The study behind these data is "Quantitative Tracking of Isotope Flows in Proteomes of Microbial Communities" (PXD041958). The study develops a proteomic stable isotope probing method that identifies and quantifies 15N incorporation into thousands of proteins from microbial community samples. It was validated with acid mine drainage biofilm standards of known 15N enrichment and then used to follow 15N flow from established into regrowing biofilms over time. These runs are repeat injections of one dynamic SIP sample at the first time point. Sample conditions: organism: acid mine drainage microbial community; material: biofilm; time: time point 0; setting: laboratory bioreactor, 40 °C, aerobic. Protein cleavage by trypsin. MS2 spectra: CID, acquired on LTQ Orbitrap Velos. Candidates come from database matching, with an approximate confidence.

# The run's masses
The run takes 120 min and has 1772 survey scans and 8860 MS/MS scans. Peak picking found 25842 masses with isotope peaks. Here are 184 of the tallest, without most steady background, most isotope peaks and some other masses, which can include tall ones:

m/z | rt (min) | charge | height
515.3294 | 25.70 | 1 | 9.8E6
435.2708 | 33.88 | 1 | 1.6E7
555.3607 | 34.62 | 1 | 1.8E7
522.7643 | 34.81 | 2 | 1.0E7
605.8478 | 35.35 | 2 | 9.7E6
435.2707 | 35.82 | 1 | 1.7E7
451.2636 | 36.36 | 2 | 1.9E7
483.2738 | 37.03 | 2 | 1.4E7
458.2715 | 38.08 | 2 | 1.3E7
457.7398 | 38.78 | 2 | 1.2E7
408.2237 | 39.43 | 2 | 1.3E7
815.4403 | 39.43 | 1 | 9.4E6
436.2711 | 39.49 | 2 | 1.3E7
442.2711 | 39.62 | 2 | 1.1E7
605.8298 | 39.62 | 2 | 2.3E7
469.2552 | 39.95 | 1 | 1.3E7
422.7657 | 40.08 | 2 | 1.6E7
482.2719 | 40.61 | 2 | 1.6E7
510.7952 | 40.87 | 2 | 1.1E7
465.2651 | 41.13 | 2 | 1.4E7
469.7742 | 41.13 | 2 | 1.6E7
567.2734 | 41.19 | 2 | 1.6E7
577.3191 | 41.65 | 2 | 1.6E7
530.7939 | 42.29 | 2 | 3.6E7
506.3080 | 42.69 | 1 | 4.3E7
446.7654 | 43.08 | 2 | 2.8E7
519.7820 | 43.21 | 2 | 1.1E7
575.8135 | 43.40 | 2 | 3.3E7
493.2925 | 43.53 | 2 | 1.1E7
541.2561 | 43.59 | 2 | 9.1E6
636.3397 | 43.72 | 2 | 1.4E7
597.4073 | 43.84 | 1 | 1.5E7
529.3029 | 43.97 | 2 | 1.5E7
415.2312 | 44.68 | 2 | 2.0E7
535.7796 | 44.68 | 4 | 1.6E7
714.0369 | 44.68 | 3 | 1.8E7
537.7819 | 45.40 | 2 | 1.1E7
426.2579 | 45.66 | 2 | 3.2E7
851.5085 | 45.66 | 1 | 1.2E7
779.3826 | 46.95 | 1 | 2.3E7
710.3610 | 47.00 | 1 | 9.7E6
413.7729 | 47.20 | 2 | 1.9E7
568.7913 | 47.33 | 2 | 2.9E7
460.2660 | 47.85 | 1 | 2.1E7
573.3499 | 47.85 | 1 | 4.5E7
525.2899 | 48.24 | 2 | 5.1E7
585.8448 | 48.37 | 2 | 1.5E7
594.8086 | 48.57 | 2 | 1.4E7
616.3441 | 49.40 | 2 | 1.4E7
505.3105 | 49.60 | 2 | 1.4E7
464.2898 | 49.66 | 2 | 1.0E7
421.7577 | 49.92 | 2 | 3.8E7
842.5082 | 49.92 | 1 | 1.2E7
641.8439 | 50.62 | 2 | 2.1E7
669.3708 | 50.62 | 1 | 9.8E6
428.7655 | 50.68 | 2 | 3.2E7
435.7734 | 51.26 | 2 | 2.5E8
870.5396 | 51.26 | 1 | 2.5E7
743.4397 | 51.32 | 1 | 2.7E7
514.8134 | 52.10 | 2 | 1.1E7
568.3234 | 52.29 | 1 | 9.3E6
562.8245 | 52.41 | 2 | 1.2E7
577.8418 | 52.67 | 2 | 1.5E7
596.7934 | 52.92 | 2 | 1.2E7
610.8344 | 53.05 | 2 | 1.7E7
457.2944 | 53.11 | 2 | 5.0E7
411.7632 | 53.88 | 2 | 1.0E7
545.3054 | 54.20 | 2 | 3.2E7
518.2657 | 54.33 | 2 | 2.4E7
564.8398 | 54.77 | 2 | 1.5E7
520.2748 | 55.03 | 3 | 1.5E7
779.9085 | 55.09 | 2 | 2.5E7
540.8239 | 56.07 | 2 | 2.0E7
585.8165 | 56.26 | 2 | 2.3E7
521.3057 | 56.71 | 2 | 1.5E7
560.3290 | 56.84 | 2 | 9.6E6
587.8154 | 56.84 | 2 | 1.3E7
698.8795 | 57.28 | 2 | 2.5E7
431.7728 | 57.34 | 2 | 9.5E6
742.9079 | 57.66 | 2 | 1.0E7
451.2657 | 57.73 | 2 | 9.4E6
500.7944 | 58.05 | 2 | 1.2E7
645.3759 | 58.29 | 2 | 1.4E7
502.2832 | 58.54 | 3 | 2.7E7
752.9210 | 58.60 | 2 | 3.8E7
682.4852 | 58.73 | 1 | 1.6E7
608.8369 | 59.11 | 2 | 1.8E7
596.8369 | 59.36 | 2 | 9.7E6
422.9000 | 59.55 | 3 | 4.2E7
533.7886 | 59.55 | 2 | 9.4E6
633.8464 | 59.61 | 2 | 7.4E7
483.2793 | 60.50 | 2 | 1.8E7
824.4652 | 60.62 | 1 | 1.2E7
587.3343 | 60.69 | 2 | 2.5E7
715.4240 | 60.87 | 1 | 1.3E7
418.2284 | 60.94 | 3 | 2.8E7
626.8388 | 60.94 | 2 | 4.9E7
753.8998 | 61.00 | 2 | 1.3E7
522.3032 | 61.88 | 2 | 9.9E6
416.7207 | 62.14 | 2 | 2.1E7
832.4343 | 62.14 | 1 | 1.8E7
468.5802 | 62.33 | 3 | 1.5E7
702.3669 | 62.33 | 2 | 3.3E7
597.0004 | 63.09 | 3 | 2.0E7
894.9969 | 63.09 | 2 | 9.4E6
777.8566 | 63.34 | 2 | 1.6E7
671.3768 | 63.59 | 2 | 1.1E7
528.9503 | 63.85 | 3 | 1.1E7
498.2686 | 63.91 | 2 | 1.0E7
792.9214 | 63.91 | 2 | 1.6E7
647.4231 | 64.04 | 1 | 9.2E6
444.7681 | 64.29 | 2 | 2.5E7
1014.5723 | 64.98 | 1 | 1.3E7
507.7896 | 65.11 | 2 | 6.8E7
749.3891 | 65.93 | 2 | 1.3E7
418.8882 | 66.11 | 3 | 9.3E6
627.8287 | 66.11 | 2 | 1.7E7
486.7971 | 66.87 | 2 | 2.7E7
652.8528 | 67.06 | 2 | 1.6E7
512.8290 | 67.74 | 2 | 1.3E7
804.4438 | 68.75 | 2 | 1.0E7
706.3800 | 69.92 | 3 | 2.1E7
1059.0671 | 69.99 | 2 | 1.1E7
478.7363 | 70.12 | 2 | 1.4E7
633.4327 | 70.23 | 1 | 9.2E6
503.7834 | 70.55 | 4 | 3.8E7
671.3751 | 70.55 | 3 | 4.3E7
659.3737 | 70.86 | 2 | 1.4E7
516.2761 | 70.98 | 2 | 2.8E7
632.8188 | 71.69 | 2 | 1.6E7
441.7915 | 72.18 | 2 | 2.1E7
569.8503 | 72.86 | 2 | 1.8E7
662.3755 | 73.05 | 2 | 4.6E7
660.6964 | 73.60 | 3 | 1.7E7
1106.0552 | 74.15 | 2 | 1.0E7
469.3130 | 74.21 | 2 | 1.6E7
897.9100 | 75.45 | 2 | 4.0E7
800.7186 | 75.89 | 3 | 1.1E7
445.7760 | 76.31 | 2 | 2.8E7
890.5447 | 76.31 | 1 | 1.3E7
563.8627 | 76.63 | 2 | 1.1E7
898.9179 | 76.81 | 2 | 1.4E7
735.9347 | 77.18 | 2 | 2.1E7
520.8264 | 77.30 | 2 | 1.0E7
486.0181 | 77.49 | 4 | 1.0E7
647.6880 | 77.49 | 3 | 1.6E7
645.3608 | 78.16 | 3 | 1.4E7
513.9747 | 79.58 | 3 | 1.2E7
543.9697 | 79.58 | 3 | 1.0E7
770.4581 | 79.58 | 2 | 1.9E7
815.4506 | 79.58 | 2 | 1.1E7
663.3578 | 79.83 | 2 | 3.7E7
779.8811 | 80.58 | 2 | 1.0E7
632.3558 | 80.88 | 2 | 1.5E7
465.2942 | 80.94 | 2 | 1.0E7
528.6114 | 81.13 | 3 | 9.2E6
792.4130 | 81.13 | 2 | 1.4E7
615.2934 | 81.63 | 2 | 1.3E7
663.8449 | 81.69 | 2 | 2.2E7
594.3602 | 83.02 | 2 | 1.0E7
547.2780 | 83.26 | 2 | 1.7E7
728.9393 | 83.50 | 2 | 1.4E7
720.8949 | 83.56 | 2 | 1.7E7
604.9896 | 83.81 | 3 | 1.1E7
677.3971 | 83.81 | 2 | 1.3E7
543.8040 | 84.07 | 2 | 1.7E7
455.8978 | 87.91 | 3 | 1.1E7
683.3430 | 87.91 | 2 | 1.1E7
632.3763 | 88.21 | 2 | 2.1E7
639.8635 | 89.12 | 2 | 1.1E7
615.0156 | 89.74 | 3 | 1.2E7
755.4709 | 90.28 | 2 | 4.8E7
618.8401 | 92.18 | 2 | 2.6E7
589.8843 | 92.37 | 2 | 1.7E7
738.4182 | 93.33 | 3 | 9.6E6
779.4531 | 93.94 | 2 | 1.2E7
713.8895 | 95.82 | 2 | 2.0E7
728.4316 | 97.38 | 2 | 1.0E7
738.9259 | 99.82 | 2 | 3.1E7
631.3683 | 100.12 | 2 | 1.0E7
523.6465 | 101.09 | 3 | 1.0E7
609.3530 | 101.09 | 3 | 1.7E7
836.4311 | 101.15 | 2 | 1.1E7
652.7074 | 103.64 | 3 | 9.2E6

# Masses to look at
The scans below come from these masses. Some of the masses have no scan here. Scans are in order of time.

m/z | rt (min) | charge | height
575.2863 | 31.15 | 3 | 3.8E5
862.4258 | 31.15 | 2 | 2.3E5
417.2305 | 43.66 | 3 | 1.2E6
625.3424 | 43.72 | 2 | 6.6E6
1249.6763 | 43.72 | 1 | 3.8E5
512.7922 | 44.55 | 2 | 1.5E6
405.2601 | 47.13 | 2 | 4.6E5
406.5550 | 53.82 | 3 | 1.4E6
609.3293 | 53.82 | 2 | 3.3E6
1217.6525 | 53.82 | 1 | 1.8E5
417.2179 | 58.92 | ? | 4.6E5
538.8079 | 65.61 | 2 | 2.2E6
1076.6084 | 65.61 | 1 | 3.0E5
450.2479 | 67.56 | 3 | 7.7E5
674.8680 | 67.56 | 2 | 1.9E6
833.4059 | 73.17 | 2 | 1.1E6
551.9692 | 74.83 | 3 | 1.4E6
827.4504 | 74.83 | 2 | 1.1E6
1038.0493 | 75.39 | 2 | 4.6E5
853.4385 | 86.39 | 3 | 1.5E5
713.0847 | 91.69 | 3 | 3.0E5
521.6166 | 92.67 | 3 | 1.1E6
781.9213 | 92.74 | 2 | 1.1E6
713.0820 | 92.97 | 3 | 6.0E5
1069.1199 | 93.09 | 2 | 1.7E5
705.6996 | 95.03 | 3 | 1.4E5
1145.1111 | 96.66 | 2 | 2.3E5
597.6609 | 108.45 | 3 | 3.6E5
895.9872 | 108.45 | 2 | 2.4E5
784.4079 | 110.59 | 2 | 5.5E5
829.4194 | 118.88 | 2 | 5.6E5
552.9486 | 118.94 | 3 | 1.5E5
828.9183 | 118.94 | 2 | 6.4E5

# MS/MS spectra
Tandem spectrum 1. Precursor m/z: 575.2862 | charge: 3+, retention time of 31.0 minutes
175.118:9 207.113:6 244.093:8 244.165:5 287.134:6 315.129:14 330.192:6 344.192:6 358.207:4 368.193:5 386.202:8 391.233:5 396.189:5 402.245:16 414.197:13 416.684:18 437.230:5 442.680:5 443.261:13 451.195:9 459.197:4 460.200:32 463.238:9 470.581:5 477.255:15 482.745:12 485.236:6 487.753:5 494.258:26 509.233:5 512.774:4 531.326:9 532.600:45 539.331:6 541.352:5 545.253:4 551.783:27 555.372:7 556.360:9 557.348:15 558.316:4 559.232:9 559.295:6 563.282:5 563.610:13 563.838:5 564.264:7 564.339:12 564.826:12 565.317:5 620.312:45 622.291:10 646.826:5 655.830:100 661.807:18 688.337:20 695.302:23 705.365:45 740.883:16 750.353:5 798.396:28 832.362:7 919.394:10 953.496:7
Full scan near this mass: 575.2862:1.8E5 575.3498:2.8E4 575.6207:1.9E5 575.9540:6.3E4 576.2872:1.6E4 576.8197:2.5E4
Fragment matches: y_1 = 175.118 | y_3 = 402.245 | y_6 = 688.337 | y_8++ = 437.230 | y_9++ = 487.753 | y_11++ = 551.783 | y_12++ = 620.312 | y_13++ = 655.830 | y_14++ = 705.365 | y_15++ = 740.883 | y_15+++ = 494.258 | y_16++ = 798.396 | y_16+++ = 532.600 | b_3 = 244.093 | b_4 = 315.129 | b_5 = 414.197 | b_6 = 485.236 | b_7 = 622.291 | b_9 = 750.353 | b_15++ = 661.807 | y_13-H2O++ = 646.826 | b_5-H2O = 396.189 | a_4 = 287.134 | a_5 = 386.202 | int(TGKG) = 344.192 | int(ATGK) = 358.207
Top hit: GADAVAHGATGKGNDQVR
How sure: 99%
Also possible: none found

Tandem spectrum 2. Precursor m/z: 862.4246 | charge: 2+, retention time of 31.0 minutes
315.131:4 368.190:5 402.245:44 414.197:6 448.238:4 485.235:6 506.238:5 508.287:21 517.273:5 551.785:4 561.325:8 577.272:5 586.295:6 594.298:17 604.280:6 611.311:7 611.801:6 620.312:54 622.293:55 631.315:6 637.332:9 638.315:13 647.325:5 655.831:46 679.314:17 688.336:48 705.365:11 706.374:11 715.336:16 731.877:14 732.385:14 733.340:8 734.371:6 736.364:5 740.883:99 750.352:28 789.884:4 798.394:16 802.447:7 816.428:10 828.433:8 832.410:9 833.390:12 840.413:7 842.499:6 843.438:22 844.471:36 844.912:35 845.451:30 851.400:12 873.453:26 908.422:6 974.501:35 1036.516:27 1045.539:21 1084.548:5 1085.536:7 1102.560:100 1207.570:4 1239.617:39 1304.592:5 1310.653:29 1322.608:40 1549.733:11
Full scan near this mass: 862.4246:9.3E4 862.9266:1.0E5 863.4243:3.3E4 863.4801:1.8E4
The same neutral mass as scan 1, at another charge and at about the same time. Recurring here: scan 1's y_3, y_6, y_11++, y_12++, y_13++, y_14++, y_15++ and y_16++.
Fragment matches: y_3 = 402.245 | y_4 = 517.273 | y_5 = 631.315 | y_6 = 688.336 | y_7 = 816.428 | y_8 = 873.453 | y_9 = 974.501 | y_10 = 1045.539 | y_11 = 1102.560 | y_11++ = 551.785 | y_12 = 1239.617 | y_12++ = 620.312 | y_13 = 1310.653 | y_13++ = 655.831 | y_14++ = 705.365 | y_15++ = 740.883 | y_16++ = 798.394 | b_4 = 315.131 | b_5 = 414.197 | b_6 = 485.235 | b_7 = 622.293 | b_8 = 679.314 | b_9 = 750.352 | b_10 = 851.400 | b_11 = 908.422 | b_12 = 1036.516 | b_14 = 1207.570 | b_15 = 1322.608 | b_17 = 1549.733 | y_11-H2O = 1084.548 | y_11-NH3 = 1085.536 | y_12-H2O++ = 611.311 | y_12-NH3++ = 611.801 | y_15-H2O++ = 731.877 | y_16-NH3++ = 789.884 | b_7-H2O = 604.280 | b_10-H2O = 833.390 | b_15-H2O = 1304.592 | a_7 = 594.298 | y_15-H2O++ isotope = 732.385
Top hit: GADAVAHGATGKGNDQVR
How sure: 99%
Also possible: none found

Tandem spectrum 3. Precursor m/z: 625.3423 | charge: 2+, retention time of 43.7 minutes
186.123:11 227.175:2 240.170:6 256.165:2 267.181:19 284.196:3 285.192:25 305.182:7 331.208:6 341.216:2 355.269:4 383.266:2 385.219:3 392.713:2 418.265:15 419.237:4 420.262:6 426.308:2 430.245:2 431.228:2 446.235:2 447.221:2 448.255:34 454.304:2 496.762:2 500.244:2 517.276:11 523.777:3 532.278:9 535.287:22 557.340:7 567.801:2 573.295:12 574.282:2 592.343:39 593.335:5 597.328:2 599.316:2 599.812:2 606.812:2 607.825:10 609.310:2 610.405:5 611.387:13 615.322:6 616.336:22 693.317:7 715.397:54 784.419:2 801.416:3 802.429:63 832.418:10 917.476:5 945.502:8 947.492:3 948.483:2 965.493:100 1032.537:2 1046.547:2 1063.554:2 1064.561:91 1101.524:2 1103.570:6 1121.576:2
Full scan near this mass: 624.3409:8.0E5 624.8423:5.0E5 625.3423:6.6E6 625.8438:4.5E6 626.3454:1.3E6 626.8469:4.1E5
Fragment matches: y_3 = 305.182 | y_4 = 418.265 | y_7 = 715.397 | y_8 = 802.429 | y_9 = 965.493 | y_10 = 1064.561 | b_2 = 186.123 | b_3 = 285.192 | b_4 = 448.255 | b_5 = 535.287 | b_8 = 832.418 | b_9 = 945.502 | b_10 = 1032.537 | b_11 = 1103.570 | y_8-H2O = 784.419 | y_8-H2O++ = 392.713 | y_10-H2O = 1046.547 | y_10-H2O++ = 523.777 | b_3-H2O = 267.181 | b_4-H2O = 430.245 | b_4-NH3 = 431.228 | b_5-H2O = 517.276 | a_4 = 420.262 | prec-H2O++ = 616.336 | int(VYSP) = 447.221
Top hit: GKVYSPAEISAK
How sure: 99%
Also possible: none found

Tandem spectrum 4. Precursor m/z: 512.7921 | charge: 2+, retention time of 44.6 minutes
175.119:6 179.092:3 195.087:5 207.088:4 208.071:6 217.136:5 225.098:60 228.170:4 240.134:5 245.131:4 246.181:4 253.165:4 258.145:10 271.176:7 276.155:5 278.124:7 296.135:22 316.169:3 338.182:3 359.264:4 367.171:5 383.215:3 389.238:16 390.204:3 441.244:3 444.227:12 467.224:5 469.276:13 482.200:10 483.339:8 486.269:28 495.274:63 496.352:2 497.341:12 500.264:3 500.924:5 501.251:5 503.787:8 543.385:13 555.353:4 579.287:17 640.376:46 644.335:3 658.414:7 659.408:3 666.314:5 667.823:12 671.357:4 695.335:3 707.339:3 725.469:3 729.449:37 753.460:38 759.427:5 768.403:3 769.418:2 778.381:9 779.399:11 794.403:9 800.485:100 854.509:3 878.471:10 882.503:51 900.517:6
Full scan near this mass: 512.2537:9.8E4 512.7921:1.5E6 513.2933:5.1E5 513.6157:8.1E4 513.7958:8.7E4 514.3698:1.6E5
Fragment matches: y_2 = 246.181 | y_3 = 359.264 | y_5 = 543.385 | y_6 = 658.414 | y_7 = 729.449 | y_8 = 800.485 | y_9++ = 469.276 | b_2 = 225.098 | b_3 = 296.135 | b_4 = 367.171 | b_5 = 482.200 | b_7 = 666.314 | b_8 = 779.399 | b_8++ = 390.204 | b_9 = 878.471 | y_2-H2O = 228.170 | b_2-H2O = 207.088 | b_3-H2O = 278.124 | prec-H2O++ = 503.787
Top hit: SHAAN[Deamidated]AILVK
How sure: 99%
Also possible: none found

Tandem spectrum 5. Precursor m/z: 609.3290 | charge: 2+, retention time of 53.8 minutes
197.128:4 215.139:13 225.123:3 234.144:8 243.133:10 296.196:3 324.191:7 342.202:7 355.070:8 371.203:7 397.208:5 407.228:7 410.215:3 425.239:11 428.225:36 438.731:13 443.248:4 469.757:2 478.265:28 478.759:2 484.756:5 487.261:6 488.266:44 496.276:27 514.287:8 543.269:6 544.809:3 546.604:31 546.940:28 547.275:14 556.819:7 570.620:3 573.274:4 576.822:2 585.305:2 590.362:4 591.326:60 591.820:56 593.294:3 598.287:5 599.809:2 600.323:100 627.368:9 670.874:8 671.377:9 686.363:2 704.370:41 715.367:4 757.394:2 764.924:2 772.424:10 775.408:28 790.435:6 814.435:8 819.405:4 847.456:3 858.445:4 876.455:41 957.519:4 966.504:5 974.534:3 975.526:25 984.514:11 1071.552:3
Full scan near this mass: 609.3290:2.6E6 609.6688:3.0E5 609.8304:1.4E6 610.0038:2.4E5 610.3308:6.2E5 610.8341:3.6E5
Fragment matches: y_2 = 234.144 | y_3 = 371.203 | y_4 = 428.225 | y_6 = 704.370 | y_7 = 775.408 | y_8 = 876.455 | y_8++ = 438.731 | y_9 = 975.526 | y_9++ = 488.266 | y_10++ = 544.809 | b_2 = 243.133 | b_3 = 342.202 | b_4 = 443.248 | b_5 = 514.287 | b_6 = 627.368 | b_7 = 790.435 | b_8 = 847.456 | b_9 = 984.514 | b_10 = 1071.552 | y_4-H2O = 410.215 | y_5-H2O = 573.274 | y_6-H2O = 686.363 | y_7-H2O = 757.394 | y_8-H2O = 858.445 | y_9-H2O = 957.519 | b_2-H2O = 225.123 | b_3-H2O = 324.191 | b_4-H2O = 425.239 | b_5-H2O = 496.276 | b_7-H2O = 772.424 | b_9-H2O = 966.504 | a_2 = 215.139 | prec-H2O++ = 600.323
Top hit: EIVTALYGHSK
How sure: 99%
Also possible: none found

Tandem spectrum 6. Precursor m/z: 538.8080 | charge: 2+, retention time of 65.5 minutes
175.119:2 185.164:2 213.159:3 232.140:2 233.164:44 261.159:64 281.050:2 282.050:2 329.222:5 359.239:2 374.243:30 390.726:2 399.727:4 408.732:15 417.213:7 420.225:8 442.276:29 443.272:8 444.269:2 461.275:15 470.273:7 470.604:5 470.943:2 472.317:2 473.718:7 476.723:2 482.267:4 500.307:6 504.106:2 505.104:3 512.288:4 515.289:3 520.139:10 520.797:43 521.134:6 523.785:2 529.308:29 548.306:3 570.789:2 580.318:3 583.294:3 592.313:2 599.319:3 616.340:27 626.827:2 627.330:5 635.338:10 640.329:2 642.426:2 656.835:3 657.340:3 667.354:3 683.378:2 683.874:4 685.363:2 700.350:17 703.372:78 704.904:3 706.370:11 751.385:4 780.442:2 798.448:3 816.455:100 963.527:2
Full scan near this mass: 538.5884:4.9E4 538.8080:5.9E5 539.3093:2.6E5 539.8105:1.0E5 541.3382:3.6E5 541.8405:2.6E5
Fragment matches: y_1 = 175.119 | y_2 = 232.140 | y_4 = 442.276 | y_5 = 529.308 | y_6 = 616.340 | y_7 = 703.372 | y_8 = 816.455 | y_8++ = 408.732 | y_9 = 963.527 | y_9++ = 482.267 | b_2 = 261.159 | b_3 = 374.243 | b_4 = 461.275 | b_5 = 548.306 | b_6 = 635.338 | y_6-NH3 = 599.319 | y_7-H2O = 685.363 | y_8-H2O = 798.448 | y_8-H2O++ = 399.727 | a_2 = 233.164
Top hit: IFISSSPLGR
How sure: 99%
Also possible: none found

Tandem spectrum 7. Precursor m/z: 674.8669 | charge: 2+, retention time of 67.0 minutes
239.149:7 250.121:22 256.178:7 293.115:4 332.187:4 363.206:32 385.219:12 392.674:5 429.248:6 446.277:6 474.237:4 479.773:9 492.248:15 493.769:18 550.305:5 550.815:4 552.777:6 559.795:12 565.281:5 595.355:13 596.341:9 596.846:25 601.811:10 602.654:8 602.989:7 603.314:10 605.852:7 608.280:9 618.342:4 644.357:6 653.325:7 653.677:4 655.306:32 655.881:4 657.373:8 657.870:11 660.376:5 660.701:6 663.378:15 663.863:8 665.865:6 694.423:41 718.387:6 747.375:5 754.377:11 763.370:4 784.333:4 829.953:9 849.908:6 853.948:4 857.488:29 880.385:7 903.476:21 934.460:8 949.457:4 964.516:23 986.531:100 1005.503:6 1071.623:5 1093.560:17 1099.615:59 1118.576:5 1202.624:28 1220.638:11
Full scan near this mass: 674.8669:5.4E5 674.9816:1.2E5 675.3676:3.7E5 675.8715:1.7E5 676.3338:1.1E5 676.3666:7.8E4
Fragment matches: y_2 = 250.121 | y_3 = 363.206 | y_4 = 492.248 | y_5 = 655.306 | y_6 = 754.377 | y_8 = 964.516 | y_9 = 1093.560 | b_2 = 256.178 | b_3 = 385.219 | b_5 = 595.355 | b_6 = 694.423 | b_7 = 857.488 | b_7++ = 429.248 | b_8 = 986.531 | b_8++ = 493.769 | b_9 = 1099.615 | b_9++ = 550.305 | b_10 = 1202.624 | b_10++ = 601.811 | y_4-H2O = 474.237 | b_2-NH3 = 239.149 | a_9 = 1071.623 | prec-H2O++ = 665.865 | int(YE) = 293.115
Top hit: VREPIVYEICK
How sure: 99%
Also possible: none found

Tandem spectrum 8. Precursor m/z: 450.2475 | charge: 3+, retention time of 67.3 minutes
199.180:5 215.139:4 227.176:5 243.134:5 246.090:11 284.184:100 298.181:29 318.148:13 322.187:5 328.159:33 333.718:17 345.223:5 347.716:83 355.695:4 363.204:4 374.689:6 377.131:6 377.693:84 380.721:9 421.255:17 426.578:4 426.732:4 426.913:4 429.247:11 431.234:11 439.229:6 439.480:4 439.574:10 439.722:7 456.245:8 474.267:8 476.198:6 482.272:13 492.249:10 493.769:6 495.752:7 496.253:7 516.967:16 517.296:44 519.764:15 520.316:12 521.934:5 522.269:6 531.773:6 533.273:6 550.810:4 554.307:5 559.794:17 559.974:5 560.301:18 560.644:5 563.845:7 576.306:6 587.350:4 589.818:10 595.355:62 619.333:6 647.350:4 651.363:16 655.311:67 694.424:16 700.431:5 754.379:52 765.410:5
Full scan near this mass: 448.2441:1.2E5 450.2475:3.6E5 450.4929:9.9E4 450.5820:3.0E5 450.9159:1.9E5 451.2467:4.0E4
The same neutral mass as scan 7, in a different charge state and at about the same time. The peaks in common include that scan's b_5, b_6, b_7++, b_8++, y_3, y_4, y_5 and y_6.
Fragment matches: y_3 = 363.204 | y_4 = 492.249 | y_5 = 655.311 | y_5++ = 328.159 | y_6 = 754.379 | y_6++ = 377.693 | b_4 = 482.272 | b_5 = 595.355 | b_5++ = 298.181 | b_6 = 694.424 | b_6++ = 347.716 | b_7++ = 429.247 | b_8++ = 493.769 | int(EI-CO) = 215.139 | int(EI) = 243.134
Top hit: VREPIVYEICK
How sure: 99%
Also possible: none found

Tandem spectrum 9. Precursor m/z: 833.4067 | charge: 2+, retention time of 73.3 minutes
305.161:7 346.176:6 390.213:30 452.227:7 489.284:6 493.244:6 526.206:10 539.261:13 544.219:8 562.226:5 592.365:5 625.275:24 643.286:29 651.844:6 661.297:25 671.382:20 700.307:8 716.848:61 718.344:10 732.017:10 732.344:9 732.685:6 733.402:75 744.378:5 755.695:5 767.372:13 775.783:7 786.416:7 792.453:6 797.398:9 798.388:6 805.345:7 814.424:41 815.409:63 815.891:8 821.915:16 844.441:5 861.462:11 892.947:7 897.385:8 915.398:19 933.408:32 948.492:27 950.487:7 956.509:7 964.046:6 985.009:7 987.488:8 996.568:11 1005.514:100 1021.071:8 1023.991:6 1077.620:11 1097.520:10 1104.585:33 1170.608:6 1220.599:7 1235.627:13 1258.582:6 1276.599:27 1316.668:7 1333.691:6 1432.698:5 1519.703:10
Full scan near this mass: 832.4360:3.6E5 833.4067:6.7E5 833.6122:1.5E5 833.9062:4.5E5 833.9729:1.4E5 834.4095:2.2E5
Fragment matches: y_3 = 390.213 | y_4 = 489.284 | y_6 = 733.402 | y_7 = 861.462 | y_8 = 948.492 | y_9 = 1005.514 | y_10 = 1104.585 | y_11 = 1235.627 | b_7 = 562.226 | b_8 = 661.297 | b_10 = 805.345 | b_11 = 933.408 | b_14 = 1276.599 | b_16 = 1519.703 | y_7-NH3 = 844.441 | y_15-H2O++ = 767.372 | b_7-H2O = 544.219 | b_8-H2O = 643.286 | b_9-H2O = 700.307 | b_11-H2O = 915.398 | b_14-H2O = 1258.582
Top hit: GGSTGAMVGSQPFVGWK
How sure: 99%
Also possible: none found

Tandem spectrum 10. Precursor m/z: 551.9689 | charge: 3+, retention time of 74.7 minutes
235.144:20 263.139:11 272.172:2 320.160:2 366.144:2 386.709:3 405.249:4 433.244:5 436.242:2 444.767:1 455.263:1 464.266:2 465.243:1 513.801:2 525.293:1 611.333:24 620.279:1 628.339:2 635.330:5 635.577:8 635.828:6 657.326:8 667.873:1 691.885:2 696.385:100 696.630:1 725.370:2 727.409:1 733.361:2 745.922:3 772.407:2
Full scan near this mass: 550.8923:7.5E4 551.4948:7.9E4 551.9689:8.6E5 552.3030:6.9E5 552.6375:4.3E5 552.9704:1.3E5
Fragment matches: y_11++ = 611.333 | y_12++ = 667.873 | y_13++ = 696.385 | y_14++ = 745.922 | b_2 = 263.139 | b_3 = 320.160 | b_4 = 433.244 | a_2 = 235.144 | a_4 = 405.249
Top hit: YVGLPVEIGVSEVHR
How sure: 90%
Also possible: none found

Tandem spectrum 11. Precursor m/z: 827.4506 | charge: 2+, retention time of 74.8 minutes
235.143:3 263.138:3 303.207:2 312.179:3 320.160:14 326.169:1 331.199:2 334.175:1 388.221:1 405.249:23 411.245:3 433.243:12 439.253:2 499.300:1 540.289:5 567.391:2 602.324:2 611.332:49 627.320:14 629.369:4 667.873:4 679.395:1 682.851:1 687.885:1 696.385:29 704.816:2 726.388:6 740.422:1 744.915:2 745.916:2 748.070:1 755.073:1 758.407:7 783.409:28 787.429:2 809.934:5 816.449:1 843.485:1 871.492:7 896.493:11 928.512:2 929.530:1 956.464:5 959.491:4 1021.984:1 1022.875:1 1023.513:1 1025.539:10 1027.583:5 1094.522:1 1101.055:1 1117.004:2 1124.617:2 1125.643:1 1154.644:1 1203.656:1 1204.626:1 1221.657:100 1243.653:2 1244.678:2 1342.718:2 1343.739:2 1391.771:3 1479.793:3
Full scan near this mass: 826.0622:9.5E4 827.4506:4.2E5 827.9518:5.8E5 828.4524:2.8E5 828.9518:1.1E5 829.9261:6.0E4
The same neutral mass as scan 10, at another charge and at about the same time. The peaks in common include that scan's b_2, b_3, b_4, y_11++, y_12++, y_13++ and y_14++.
Fragment matches: y_2 = 312.179 | y_3 = 411.245 | y_4 = 540.289 | y_5 = 627.320 | y_6 = 726.388 | y_7 = 783.409 | y_8 = 896.493 | y_9 = 1025.539 | y_10 = 1124.617 | y_11 = 1221.657 | y_11++ = 611.332 | y_12++ = 667.873 | y_13 = 1391.771 | y_13++ = 696.385 | y_14++ = 745.916 | b_2 = 263.138 | b_3 = 320.160 | b_4 = 433.243 | b_6 = 629.369 | b_7 = 758.407 | b_8 = 871.492 | b_9 = 928.512 | b_10 = 1027.583 | b_12 = 1243.653 | b_13 = 1342.718 | b_14 = 1479.793 | y_11-H2O = 1203.656 | y_11-NH3 = 1204.626 | y_11-H2O++ = 602.324 | a_2 = 235.143 | a_4 = 405.249 | int(PVE) = 326.169 | int(LPVE) = 439.253
Top hit: YVGLPVEIGVSEVHR
How sure: 99%
Also possible: none found

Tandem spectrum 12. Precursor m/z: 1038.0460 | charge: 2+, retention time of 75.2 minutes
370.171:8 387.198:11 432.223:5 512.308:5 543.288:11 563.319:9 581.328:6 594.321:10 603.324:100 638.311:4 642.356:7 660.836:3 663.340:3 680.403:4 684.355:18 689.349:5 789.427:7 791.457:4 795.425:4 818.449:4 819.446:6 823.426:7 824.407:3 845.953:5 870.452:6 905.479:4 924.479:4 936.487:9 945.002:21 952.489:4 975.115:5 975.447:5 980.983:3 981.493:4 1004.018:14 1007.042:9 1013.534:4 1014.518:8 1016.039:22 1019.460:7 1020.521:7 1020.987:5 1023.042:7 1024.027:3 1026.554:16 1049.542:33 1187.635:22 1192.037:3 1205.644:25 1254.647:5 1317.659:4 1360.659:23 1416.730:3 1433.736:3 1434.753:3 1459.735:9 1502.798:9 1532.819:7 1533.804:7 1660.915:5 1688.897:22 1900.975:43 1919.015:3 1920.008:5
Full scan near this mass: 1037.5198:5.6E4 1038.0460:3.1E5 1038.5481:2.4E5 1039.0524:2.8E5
Fragment matches: y_3 = 387.198 | y_5 = 543.288 | y_6 = 642.356 | y_7 = 789.427 | y_8 = 952.489 | y_9 = 1049.542 | y_10 = 1205.644 | y_10++ = 603.324 | y_11++ = 660.836 | y_12++ = 689.349 | y_15++ = 845.953 | y_17++ = 945.002 | b_9 = 870.452 | b_10 = 1026.554 | b_13 = 1433.736 | b_14 = 1532.819 | b_15++ = 795.425 | b_16 = 1688.897 | b_18 = 1900.975 | y_3-NH3 = 370.171 | y_10-H2O = 1187.635 | y_10-H2O++ = 594.321 | y_12-NH3 = 1360.659 | y_13-NH3 = 1459.735 | y_17-NH3++ = 936.487 | b_6-H2O = 581.328 | b_7-H2O = 680.403 | b_13-NH3 = 1416.730 | int(PTTLV) = 512.308
Top hit: SVPTTLVGDRPYFVGVPDR
How sure: 99%
Also possible: none found

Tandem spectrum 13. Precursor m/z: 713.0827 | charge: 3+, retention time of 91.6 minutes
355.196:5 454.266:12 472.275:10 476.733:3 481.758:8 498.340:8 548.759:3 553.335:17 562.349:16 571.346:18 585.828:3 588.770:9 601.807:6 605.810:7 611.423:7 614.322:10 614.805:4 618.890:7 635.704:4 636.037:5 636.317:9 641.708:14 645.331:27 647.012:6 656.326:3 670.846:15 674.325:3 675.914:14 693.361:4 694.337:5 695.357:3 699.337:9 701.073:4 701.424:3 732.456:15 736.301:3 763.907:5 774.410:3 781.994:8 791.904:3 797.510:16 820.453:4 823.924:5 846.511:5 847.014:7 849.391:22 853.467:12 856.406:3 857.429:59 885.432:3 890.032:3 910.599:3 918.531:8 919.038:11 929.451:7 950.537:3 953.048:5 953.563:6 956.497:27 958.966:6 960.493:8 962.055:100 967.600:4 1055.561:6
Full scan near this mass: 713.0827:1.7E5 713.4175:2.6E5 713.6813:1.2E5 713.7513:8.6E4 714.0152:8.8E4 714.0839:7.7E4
Fragment matches: y_4 = 498.340 | y_5 = 611.423 | y_8 = 967.600 | y_9++ = 562.349 | y_10++ = 618.890 | y_11++ = 675.914 | y_12++ = 732.456 | y_13++ = 781.994 | y_14++ = 846.511 | y_15++ = 890.032 | y_16++ = 918.531 | y_17++ = 962.055 | y_17+++ = 641.708 | b_7 = 674.325 | b_11++ = 585.828 | b_14++ = 763.907 | b_15++ = 820.453 | y_17-H2O++ = 953.048 | b_7-H2O = 656.326 | y_14++ isotope = 847.014 | y_16++ isotope = 919.038
Top hit: TISGSEVLNLRQ[Deamidated]QVLPLIR
How sure: 55%
Also possible: TISGSEVLNLRQQ[Deamidated]VLPLIR [40%]

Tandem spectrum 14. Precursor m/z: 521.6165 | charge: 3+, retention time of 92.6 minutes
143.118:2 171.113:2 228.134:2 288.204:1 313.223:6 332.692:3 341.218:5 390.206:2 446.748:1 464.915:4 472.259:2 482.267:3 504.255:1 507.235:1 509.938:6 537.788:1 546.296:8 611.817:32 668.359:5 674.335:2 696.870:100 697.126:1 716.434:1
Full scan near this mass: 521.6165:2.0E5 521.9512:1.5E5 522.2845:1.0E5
Fragment matches: y_5++ = 332.692 | y_6++ = 390.206 | y_7++ = 446.748 | y_8++ = 482.267 | y_9++ = 546.296 | y_10++ = 611.817 | y_11++ = 668.359 | y_12++ = 696.870 | y_12+++ = 464.915 | b_2 = 171.113 | b_3 = 228.134 | b_4 = 341.218 | b_5 = 472.259 | y_9-NH3++ = 537.788 | a_2 = 143.118 | a_4 = 313.223
Top hit: GIGLMQAIDFVKDR
How sure: 99%
Also possible: none found

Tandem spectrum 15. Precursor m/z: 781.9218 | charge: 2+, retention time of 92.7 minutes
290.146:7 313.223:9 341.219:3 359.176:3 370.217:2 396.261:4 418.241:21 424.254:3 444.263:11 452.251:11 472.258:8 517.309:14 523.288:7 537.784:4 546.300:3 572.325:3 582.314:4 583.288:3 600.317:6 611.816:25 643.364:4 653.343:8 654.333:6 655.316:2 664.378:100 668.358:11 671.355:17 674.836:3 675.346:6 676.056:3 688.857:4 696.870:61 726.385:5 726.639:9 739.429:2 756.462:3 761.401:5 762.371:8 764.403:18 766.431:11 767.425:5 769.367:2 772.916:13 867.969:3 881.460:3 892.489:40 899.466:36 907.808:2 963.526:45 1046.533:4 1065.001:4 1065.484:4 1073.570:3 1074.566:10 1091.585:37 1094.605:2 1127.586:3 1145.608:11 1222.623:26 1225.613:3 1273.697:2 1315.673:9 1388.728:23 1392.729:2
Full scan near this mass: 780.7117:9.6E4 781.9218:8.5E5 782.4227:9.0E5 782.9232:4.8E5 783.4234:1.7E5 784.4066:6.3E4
The same neutral mass as scan 14, at another charge and at about the same time. Recurring here: that scan's b_4, b_5, y_9++, y_10++, y_11++ and y_12++.
Fragment matches: y_2 = 290.146 | y_3 = 418.241 | y_4 = 517.309 | y_5 = 664.378 | y_7 = 892.489 | y_8 = 963.526 | y_9 = 1091.585 | y_9++ = 546.300 | y_10 = 1222.623 | y_10++ = 611.816 | y_11++ = 668.358 | y_12 = 1392.729 | y_12++ = 696.870 | b_4 = 341.219 | b_5 = 472.258 | b_6 = 600.317 | b_7 = 671.355 | b_9 = 899.466 | b_10 = 1046.533 | b_11 = 1145.608 | b_12 = 1273.697 | b_13 = 1388.728 | y_6-H2O = 761.401 | y_6-NH3 = 762.371 | y_9-H2O = 1073.570 | y_9-NH3 = 1074.566 | y_9-NH3++ = 537.784 | b_6-NH3 = 583.288 | b_7-H2O = 653.343 | b_7-NH3 = 654.333 | b_8-H2O = 766.431 | b_9-H2O = 881.460 | b_11-H2O = 1127.586 | a_4 = 313.223 | a_5 = 444.263 | a_6 = 572.325 | a_7 = 643.364 | prec-H2O++ = 772.916
Top hit: GIGLMQAIDFVKDR
How sure: 99%
Also possible: none found

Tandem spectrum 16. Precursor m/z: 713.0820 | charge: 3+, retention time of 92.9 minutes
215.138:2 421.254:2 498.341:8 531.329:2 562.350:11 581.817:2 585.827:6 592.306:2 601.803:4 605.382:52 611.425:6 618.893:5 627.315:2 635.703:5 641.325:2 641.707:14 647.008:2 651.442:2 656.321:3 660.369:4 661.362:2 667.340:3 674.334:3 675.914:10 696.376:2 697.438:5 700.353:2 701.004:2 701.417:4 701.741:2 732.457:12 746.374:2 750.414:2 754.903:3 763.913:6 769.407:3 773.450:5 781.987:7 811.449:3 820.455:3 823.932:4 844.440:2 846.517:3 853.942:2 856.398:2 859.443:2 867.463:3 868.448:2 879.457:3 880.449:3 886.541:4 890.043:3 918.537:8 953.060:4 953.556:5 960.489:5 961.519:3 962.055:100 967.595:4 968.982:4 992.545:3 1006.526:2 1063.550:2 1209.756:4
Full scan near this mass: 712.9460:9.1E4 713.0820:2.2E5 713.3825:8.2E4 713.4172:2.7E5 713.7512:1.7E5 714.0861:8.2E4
Fragment matches: y_4 = 498.341 | y_5 = 611.425 | y_8 = 967.595 | y_9++ = 562.350 | y_10++ = 618.893 | y_11++ = 675.914 | y_12++ = 732.457 | y_13++ = 781.987 | y_14++ = 846.517 | y_16++ = 918.537 | y_17++ = 962.055 | y_17+++ = 641.707 | b_2 = 215.138 | b_7 = 674.334 | b_11++ = 585.827 | b_14++ = 763.913 | b_15++ = 820.455 | b_7-H2O = 656.321 | b_8-H2O = 769.407 | b_14-H2O++ = 754.903 | b_15-H2O++ = 811.449
Top hit: TISGSEVLNLRQ[Deamidated]QVLPLIR
How sure: 55%
Also possible: TISGSEVLNLRQQ[Deamidated]VLPLIR [40%]

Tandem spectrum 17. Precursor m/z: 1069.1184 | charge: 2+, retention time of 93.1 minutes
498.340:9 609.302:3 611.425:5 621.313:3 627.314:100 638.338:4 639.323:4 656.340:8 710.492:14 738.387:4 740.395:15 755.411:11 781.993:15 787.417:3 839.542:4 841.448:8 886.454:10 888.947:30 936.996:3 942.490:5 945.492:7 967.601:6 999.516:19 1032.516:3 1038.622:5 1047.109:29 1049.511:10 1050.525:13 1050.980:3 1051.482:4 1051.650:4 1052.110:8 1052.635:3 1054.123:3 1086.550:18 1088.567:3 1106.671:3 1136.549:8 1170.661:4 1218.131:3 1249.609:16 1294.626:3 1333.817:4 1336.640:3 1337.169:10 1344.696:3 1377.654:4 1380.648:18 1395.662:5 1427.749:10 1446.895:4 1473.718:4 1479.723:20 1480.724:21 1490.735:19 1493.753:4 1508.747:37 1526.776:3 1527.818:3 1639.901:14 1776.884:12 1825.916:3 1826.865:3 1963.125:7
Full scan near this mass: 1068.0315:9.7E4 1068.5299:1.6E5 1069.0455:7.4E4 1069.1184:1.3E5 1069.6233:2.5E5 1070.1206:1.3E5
Fragment matches: y_4 = 498.340 | y_5 = 611.425 | y_6 = 710.492 | y_7 = 839.542 | y_8 = 967.601 | y_13++ = 781.993 | b_8 = 787.417 | b_11 = 1170.661 | b_13 = 1427.749 | b_15 = 1639.901 | b_18 = 1963.125 | y_9-NH3 = 1106.671 | y_12-NH3 = 1446.895
Top hit: TISGSEVLNLRQQ[Deamidated]VLPLIR
How sure: 80%
Also possible: TISGSEVLNLRQ[Deamidated]QVLPLIR [10%]

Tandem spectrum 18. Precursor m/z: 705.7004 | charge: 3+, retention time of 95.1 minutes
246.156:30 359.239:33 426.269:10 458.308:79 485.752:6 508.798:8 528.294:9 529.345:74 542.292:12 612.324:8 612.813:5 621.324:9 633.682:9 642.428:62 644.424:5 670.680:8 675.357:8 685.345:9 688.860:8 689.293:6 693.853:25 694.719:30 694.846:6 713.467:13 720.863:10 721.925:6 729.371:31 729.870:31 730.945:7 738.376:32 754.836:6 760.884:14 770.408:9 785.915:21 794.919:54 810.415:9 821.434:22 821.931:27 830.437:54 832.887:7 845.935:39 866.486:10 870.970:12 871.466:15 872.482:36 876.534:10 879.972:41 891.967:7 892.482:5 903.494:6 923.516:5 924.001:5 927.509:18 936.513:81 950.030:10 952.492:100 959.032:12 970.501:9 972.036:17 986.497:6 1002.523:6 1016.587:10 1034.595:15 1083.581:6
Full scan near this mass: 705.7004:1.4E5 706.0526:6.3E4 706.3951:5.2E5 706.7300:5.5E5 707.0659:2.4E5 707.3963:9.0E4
Fragment matches: none
Top hit: no confident match

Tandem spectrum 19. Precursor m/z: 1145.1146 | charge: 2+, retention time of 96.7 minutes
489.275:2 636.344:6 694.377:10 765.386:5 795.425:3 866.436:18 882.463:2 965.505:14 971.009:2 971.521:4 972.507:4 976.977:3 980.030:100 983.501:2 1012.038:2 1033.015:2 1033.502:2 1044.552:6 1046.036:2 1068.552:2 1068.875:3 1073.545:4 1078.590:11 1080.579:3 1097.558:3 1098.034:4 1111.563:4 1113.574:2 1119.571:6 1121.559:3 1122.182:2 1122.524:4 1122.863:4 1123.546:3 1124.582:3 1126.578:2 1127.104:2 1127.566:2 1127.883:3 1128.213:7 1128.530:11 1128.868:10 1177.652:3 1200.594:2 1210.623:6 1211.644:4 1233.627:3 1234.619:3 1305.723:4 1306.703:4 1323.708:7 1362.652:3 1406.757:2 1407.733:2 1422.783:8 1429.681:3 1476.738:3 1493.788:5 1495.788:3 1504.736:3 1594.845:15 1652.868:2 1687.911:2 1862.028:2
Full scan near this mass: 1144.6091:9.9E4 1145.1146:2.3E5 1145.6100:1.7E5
Fragment matches: y_4 = 489.275 | y_5 = 636.344 | y_6 = 765.386 | y_7 = 866.436 | y_8 = 965.505 | y_9 = 1078.590 | y_10 = 1177.652 | y_11 = 1305.723 | y_12 = 1406.757 | y_13 = 1493.788 | y_14 = 1594.845 | y_17 = 1862.028 | y_18++ = 980.030 | y_19++ = 1044.552 | b_7 = 694.377 | b_8 = 795.425 | b_9 = 882.463 | b_10 = 983.501 | b_11 = 1111.563 | b_12 = 1210.623 | b_13 = 1323.708 | b_14 = 1422.783 | b_16 = 1652.868 | y_18-H2O++ = 971.009 | y_18-NH3++ = 971.521 | b_13-NH3 = 1306.703
Top hit: VTEPPGITSTQVIVTEFSNIR picked at isotope +1
How sure: 99%
Also possible: none found

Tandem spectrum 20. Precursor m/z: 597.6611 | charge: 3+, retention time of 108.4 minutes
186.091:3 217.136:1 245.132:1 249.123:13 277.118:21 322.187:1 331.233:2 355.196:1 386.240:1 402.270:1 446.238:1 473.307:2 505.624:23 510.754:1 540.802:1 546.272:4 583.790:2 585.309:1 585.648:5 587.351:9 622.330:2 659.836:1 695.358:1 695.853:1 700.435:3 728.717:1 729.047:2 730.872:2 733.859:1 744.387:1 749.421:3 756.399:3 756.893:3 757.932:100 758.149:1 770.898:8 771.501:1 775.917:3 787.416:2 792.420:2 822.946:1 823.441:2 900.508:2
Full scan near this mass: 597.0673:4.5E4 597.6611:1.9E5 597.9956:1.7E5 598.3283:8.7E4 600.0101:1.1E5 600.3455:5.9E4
Fragment matches: y_3 = 331.233 | y_4 = 402.270 | y_5 = 473.307 | y_6 = 587.351 | y_7 = 700.435 | y_8++ = 386.240 | y_9 = 900.508 | y_14++ = 757.932 | y_14+++ = 505.624 | b_2 = 277.118 | b_7++ = 446.238 | b_8++ = 510.754 | b_9++ = 546.272 | b_11++ = 659.836 | b_12++ = 695.358 | b_13++ = 730.872 | b_14++ = 787.416 | y_14-NH3++ = 749.421 | a_2 = 249.123 | int(PQ[Deamidated]K) = 355.196 | int(PQ[Deamidated]KFLE) = 744.387 | b_12++ isotope = 695.853
Top hit: FEPQ[Deamidated]KFLEALNAALAK
How sure: 95%
Also possible: none found

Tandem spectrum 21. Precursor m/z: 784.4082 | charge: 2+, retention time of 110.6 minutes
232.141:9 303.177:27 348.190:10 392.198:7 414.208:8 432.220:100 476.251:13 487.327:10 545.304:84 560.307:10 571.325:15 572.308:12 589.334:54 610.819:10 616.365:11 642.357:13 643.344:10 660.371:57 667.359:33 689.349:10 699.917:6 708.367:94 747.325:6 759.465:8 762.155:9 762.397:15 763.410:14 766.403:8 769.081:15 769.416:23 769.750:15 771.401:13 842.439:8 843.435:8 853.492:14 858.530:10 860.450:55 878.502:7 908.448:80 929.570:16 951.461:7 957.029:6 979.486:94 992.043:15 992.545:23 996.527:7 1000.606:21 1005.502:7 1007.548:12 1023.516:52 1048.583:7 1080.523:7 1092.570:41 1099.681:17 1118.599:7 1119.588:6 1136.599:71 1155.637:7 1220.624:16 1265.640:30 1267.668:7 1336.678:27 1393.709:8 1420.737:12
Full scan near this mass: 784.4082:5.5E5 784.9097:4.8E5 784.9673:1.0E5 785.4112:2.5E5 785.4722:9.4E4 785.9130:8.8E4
Fragment matches: y_2 = 232.141 | y_3 = 303.177 | y_4 = 432.220 | y_5 = 545.304 | y_6 = 708.367 | y_8 = 908.448 | y_9 = 979.486 | y_10 = 1092.570 | y_11 = 1220.624 | y_11++ = 610.819 | y_12++ = 667.359 | b_3 = 348.190 | b_4 = 476.251 | b_5 = 589.334 | b_6 = 660.371 | b_8 = 860.450 | b_9 = 1023.516 | b_10 = 1136.599 | b_11 = 1265.640 | b_12 = 1336.678 | b_13 = 1393.709 | y_4-H2O = 414.208 | b_5-H2O = 571.325 | b_5-NH3 = 572.308 | b_6-H2O = 642.357 | b_6-NH3 = 643.344 | b_7-H2O = 771.401 | b_8-H2O = 842.439 | b_9-H2O = 1005.502
Top hit: SFLQLAEAYIEAGR
How sure: 99%
Also possible: none found

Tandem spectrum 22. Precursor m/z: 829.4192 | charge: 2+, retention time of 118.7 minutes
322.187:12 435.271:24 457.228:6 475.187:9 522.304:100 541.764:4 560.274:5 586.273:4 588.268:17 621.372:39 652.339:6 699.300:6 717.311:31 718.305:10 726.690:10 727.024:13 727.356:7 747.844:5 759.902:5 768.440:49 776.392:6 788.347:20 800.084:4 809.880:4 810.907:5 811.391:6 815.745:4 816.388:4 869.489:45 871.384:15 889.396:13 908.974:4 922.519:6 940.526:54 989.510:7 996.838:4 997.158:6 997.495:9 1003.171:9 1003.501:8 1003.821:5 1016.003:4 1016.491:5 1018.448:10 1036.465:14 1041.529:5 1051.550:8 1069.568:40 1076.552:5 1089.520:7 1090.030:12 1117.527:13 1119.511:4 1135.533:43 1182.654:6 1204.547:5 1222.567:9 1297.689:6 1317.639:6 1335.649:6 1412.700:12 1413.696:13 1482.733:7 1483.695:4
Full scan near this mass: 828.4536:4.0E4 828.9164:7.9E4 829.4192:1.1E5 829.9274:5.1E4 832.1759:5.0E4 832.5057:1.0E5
Fragment matches: y_2 = 322.187 | y_3 = 435.271 | y_4 = 522.304 | y_5 = 621.372 | y_6 = 768.440 | y_7 = 869.489 | y_8 = 940.526 | y_9 = 1069.568 | y_10 = 1182.654 | y_11 = 1297.689 | y_12 = 1412.700 | b_4 = 475.187 | b_5 = 588.268 | b_6 = 717.311 | b_7 = 788.347 | b_8 = 889.396 | b_9 = 1036.465 | b_10 = 1135.533 | b_11 = 1222.567 | b_12 = 1335.649 | y_8-H2O = 922.519 | y_9-H2O = 1051.550 | b_6-H2O = 699.300 | b_8-H2O = 871.384 | b_9-H2O = 1018.448 | b_10-H2O = 1117.527 | b_11-H2O = 1204.547 | b_12-H2O = 1317.639 | a_5 = 560.274 | y_12 isotope = 1413.696
Top hit: IMDDLEATFVSLFR picked at isotope +1
How sure: 99%
Also possible: none found

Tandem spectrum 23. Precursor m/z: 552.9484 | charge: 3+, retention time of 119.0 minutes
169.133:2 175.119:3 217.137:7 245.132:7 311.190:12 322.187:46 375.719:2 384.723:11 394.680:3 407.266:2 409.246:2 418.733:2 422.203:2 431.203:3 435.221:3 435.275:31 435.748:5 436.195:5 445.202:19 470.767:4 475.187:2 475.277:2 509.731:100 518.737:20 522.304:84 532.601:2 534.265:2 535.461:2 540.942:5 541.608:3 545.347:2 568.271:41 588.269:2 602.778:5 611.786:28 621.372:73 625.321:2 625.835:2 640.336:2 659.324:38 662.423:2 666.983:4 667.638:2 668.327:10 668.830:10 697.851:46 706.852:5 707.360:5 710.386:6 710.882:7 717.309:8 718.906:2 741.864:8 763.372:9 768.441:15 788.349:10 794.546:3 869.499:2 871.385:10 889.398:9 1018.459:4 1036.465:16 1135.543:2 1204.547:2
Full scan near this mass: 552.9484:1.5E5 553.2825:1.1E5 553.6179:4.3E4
Fragment matches: y_1 = 175.119 | y_2 = 322.187 | y_3 = 435.275 | y_4 = 522.304 | y_5 = 621.372 | y_5++ = 311.190 | y_6 = 768.441 | y_6++ = 384.723 | y_8++ = 470.767 | y_12++ = 706.852 | b_2 = 245.132 | b_4 = 475.187 | b_5 = 588.269 | b_6 = 717.309 | b_7 = 788.349 | b_8 = 889.398 | b_9 = 1036.465 | b_10 = 1135.543 | y_6-H2O++ = 375.719 | y_11-H2O++ = 640.336 | y_12-H2O++ = 697.851 | y_13-H2O++ = 763.372 | b_8-H2O = 871.385 | b_9-H2O = 1018.459 | b_11-H2O = 1204.547 | a_2 = 217.137 | int(TFVS) = 435.221 | y_12++ isotope = 707.360
Top hit: IMDDLEATFVSLFR
How sure: 99%
Also possible: none found

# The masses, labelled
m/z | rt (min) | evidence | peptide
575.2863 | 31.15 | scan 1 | GADAVAHGATGKGNDQVR
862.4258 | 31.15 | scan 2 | GADAVAHGATGKGNDQVR
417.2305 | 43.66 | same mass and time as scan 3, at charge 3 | GKVYSPAEISAK
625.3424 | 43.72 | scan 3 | GKVYSPAEISAK
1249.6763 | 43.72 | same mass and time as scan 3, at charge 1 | GKVYSPAEISAK
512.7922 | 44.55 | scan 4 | SHAAN[Deamidated]AILVK
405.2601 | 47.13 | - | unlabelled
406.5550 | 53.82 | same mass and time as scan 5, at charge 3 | EIVTALYGHSK
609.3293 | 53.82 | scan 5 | EIVTALYGHSK
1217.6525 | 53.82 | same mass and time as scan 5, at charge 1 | EIVTALYGHSK
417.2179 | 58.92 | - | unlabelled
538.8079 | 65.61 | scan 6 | IFISSSPLGR
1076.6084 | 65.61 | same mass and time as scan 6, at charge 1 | IFISSSPLGR
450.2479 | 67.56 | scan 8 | VREPIVYEICK
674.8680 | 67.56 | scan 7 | VREPIVYEICK
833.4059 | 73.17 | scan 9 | GGSTGAMVGSQPFVGWK
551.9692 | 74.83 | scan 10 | YVGLPVEIGVSEVHR
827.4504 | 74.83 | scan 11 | YVGLPVEIGVSEVHR
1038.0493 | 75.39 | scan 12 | SVPTTLVGDRPYFVGVPDR
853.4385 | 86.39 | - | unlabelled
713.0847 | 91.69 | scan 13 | TISGSEVLNLRQ[Deamidated]QVLPLIR (site uncertain)
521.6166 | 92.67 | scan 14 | GIGLMQAIDFVKDR
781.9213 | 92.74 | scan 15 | GIGLMQAIDFVKDR
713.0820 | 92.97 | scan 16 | TISGSEVLNLRQ[Deamidated]QVLPLIR (site uncertain)
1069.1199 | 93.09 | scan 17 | TISGSEVLNLRQQ[Deamidated]VLPLIR (site uncertain)
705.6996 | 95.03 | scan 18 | unlabelled
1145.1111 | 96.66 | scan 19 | VTEPPGITSTQVIVTEFSNIR picked at isotope +1
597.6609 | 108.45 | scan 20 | FEPQ[Deamidated]KFLEALNAALAK
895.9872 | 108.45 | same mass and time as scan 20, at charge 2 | FEPQ[Deamidated]KFLEALNAALAK
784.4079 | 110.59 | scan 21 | SFLQLAEAYIEAGR
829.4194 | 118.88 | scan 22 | IMDDLEATFVSLFR picked at isotope +1
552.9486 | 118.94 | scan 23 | IMDDLEATFVSLFR
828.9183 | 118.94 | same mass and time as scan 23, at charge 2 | IMDDLEATFVSLFR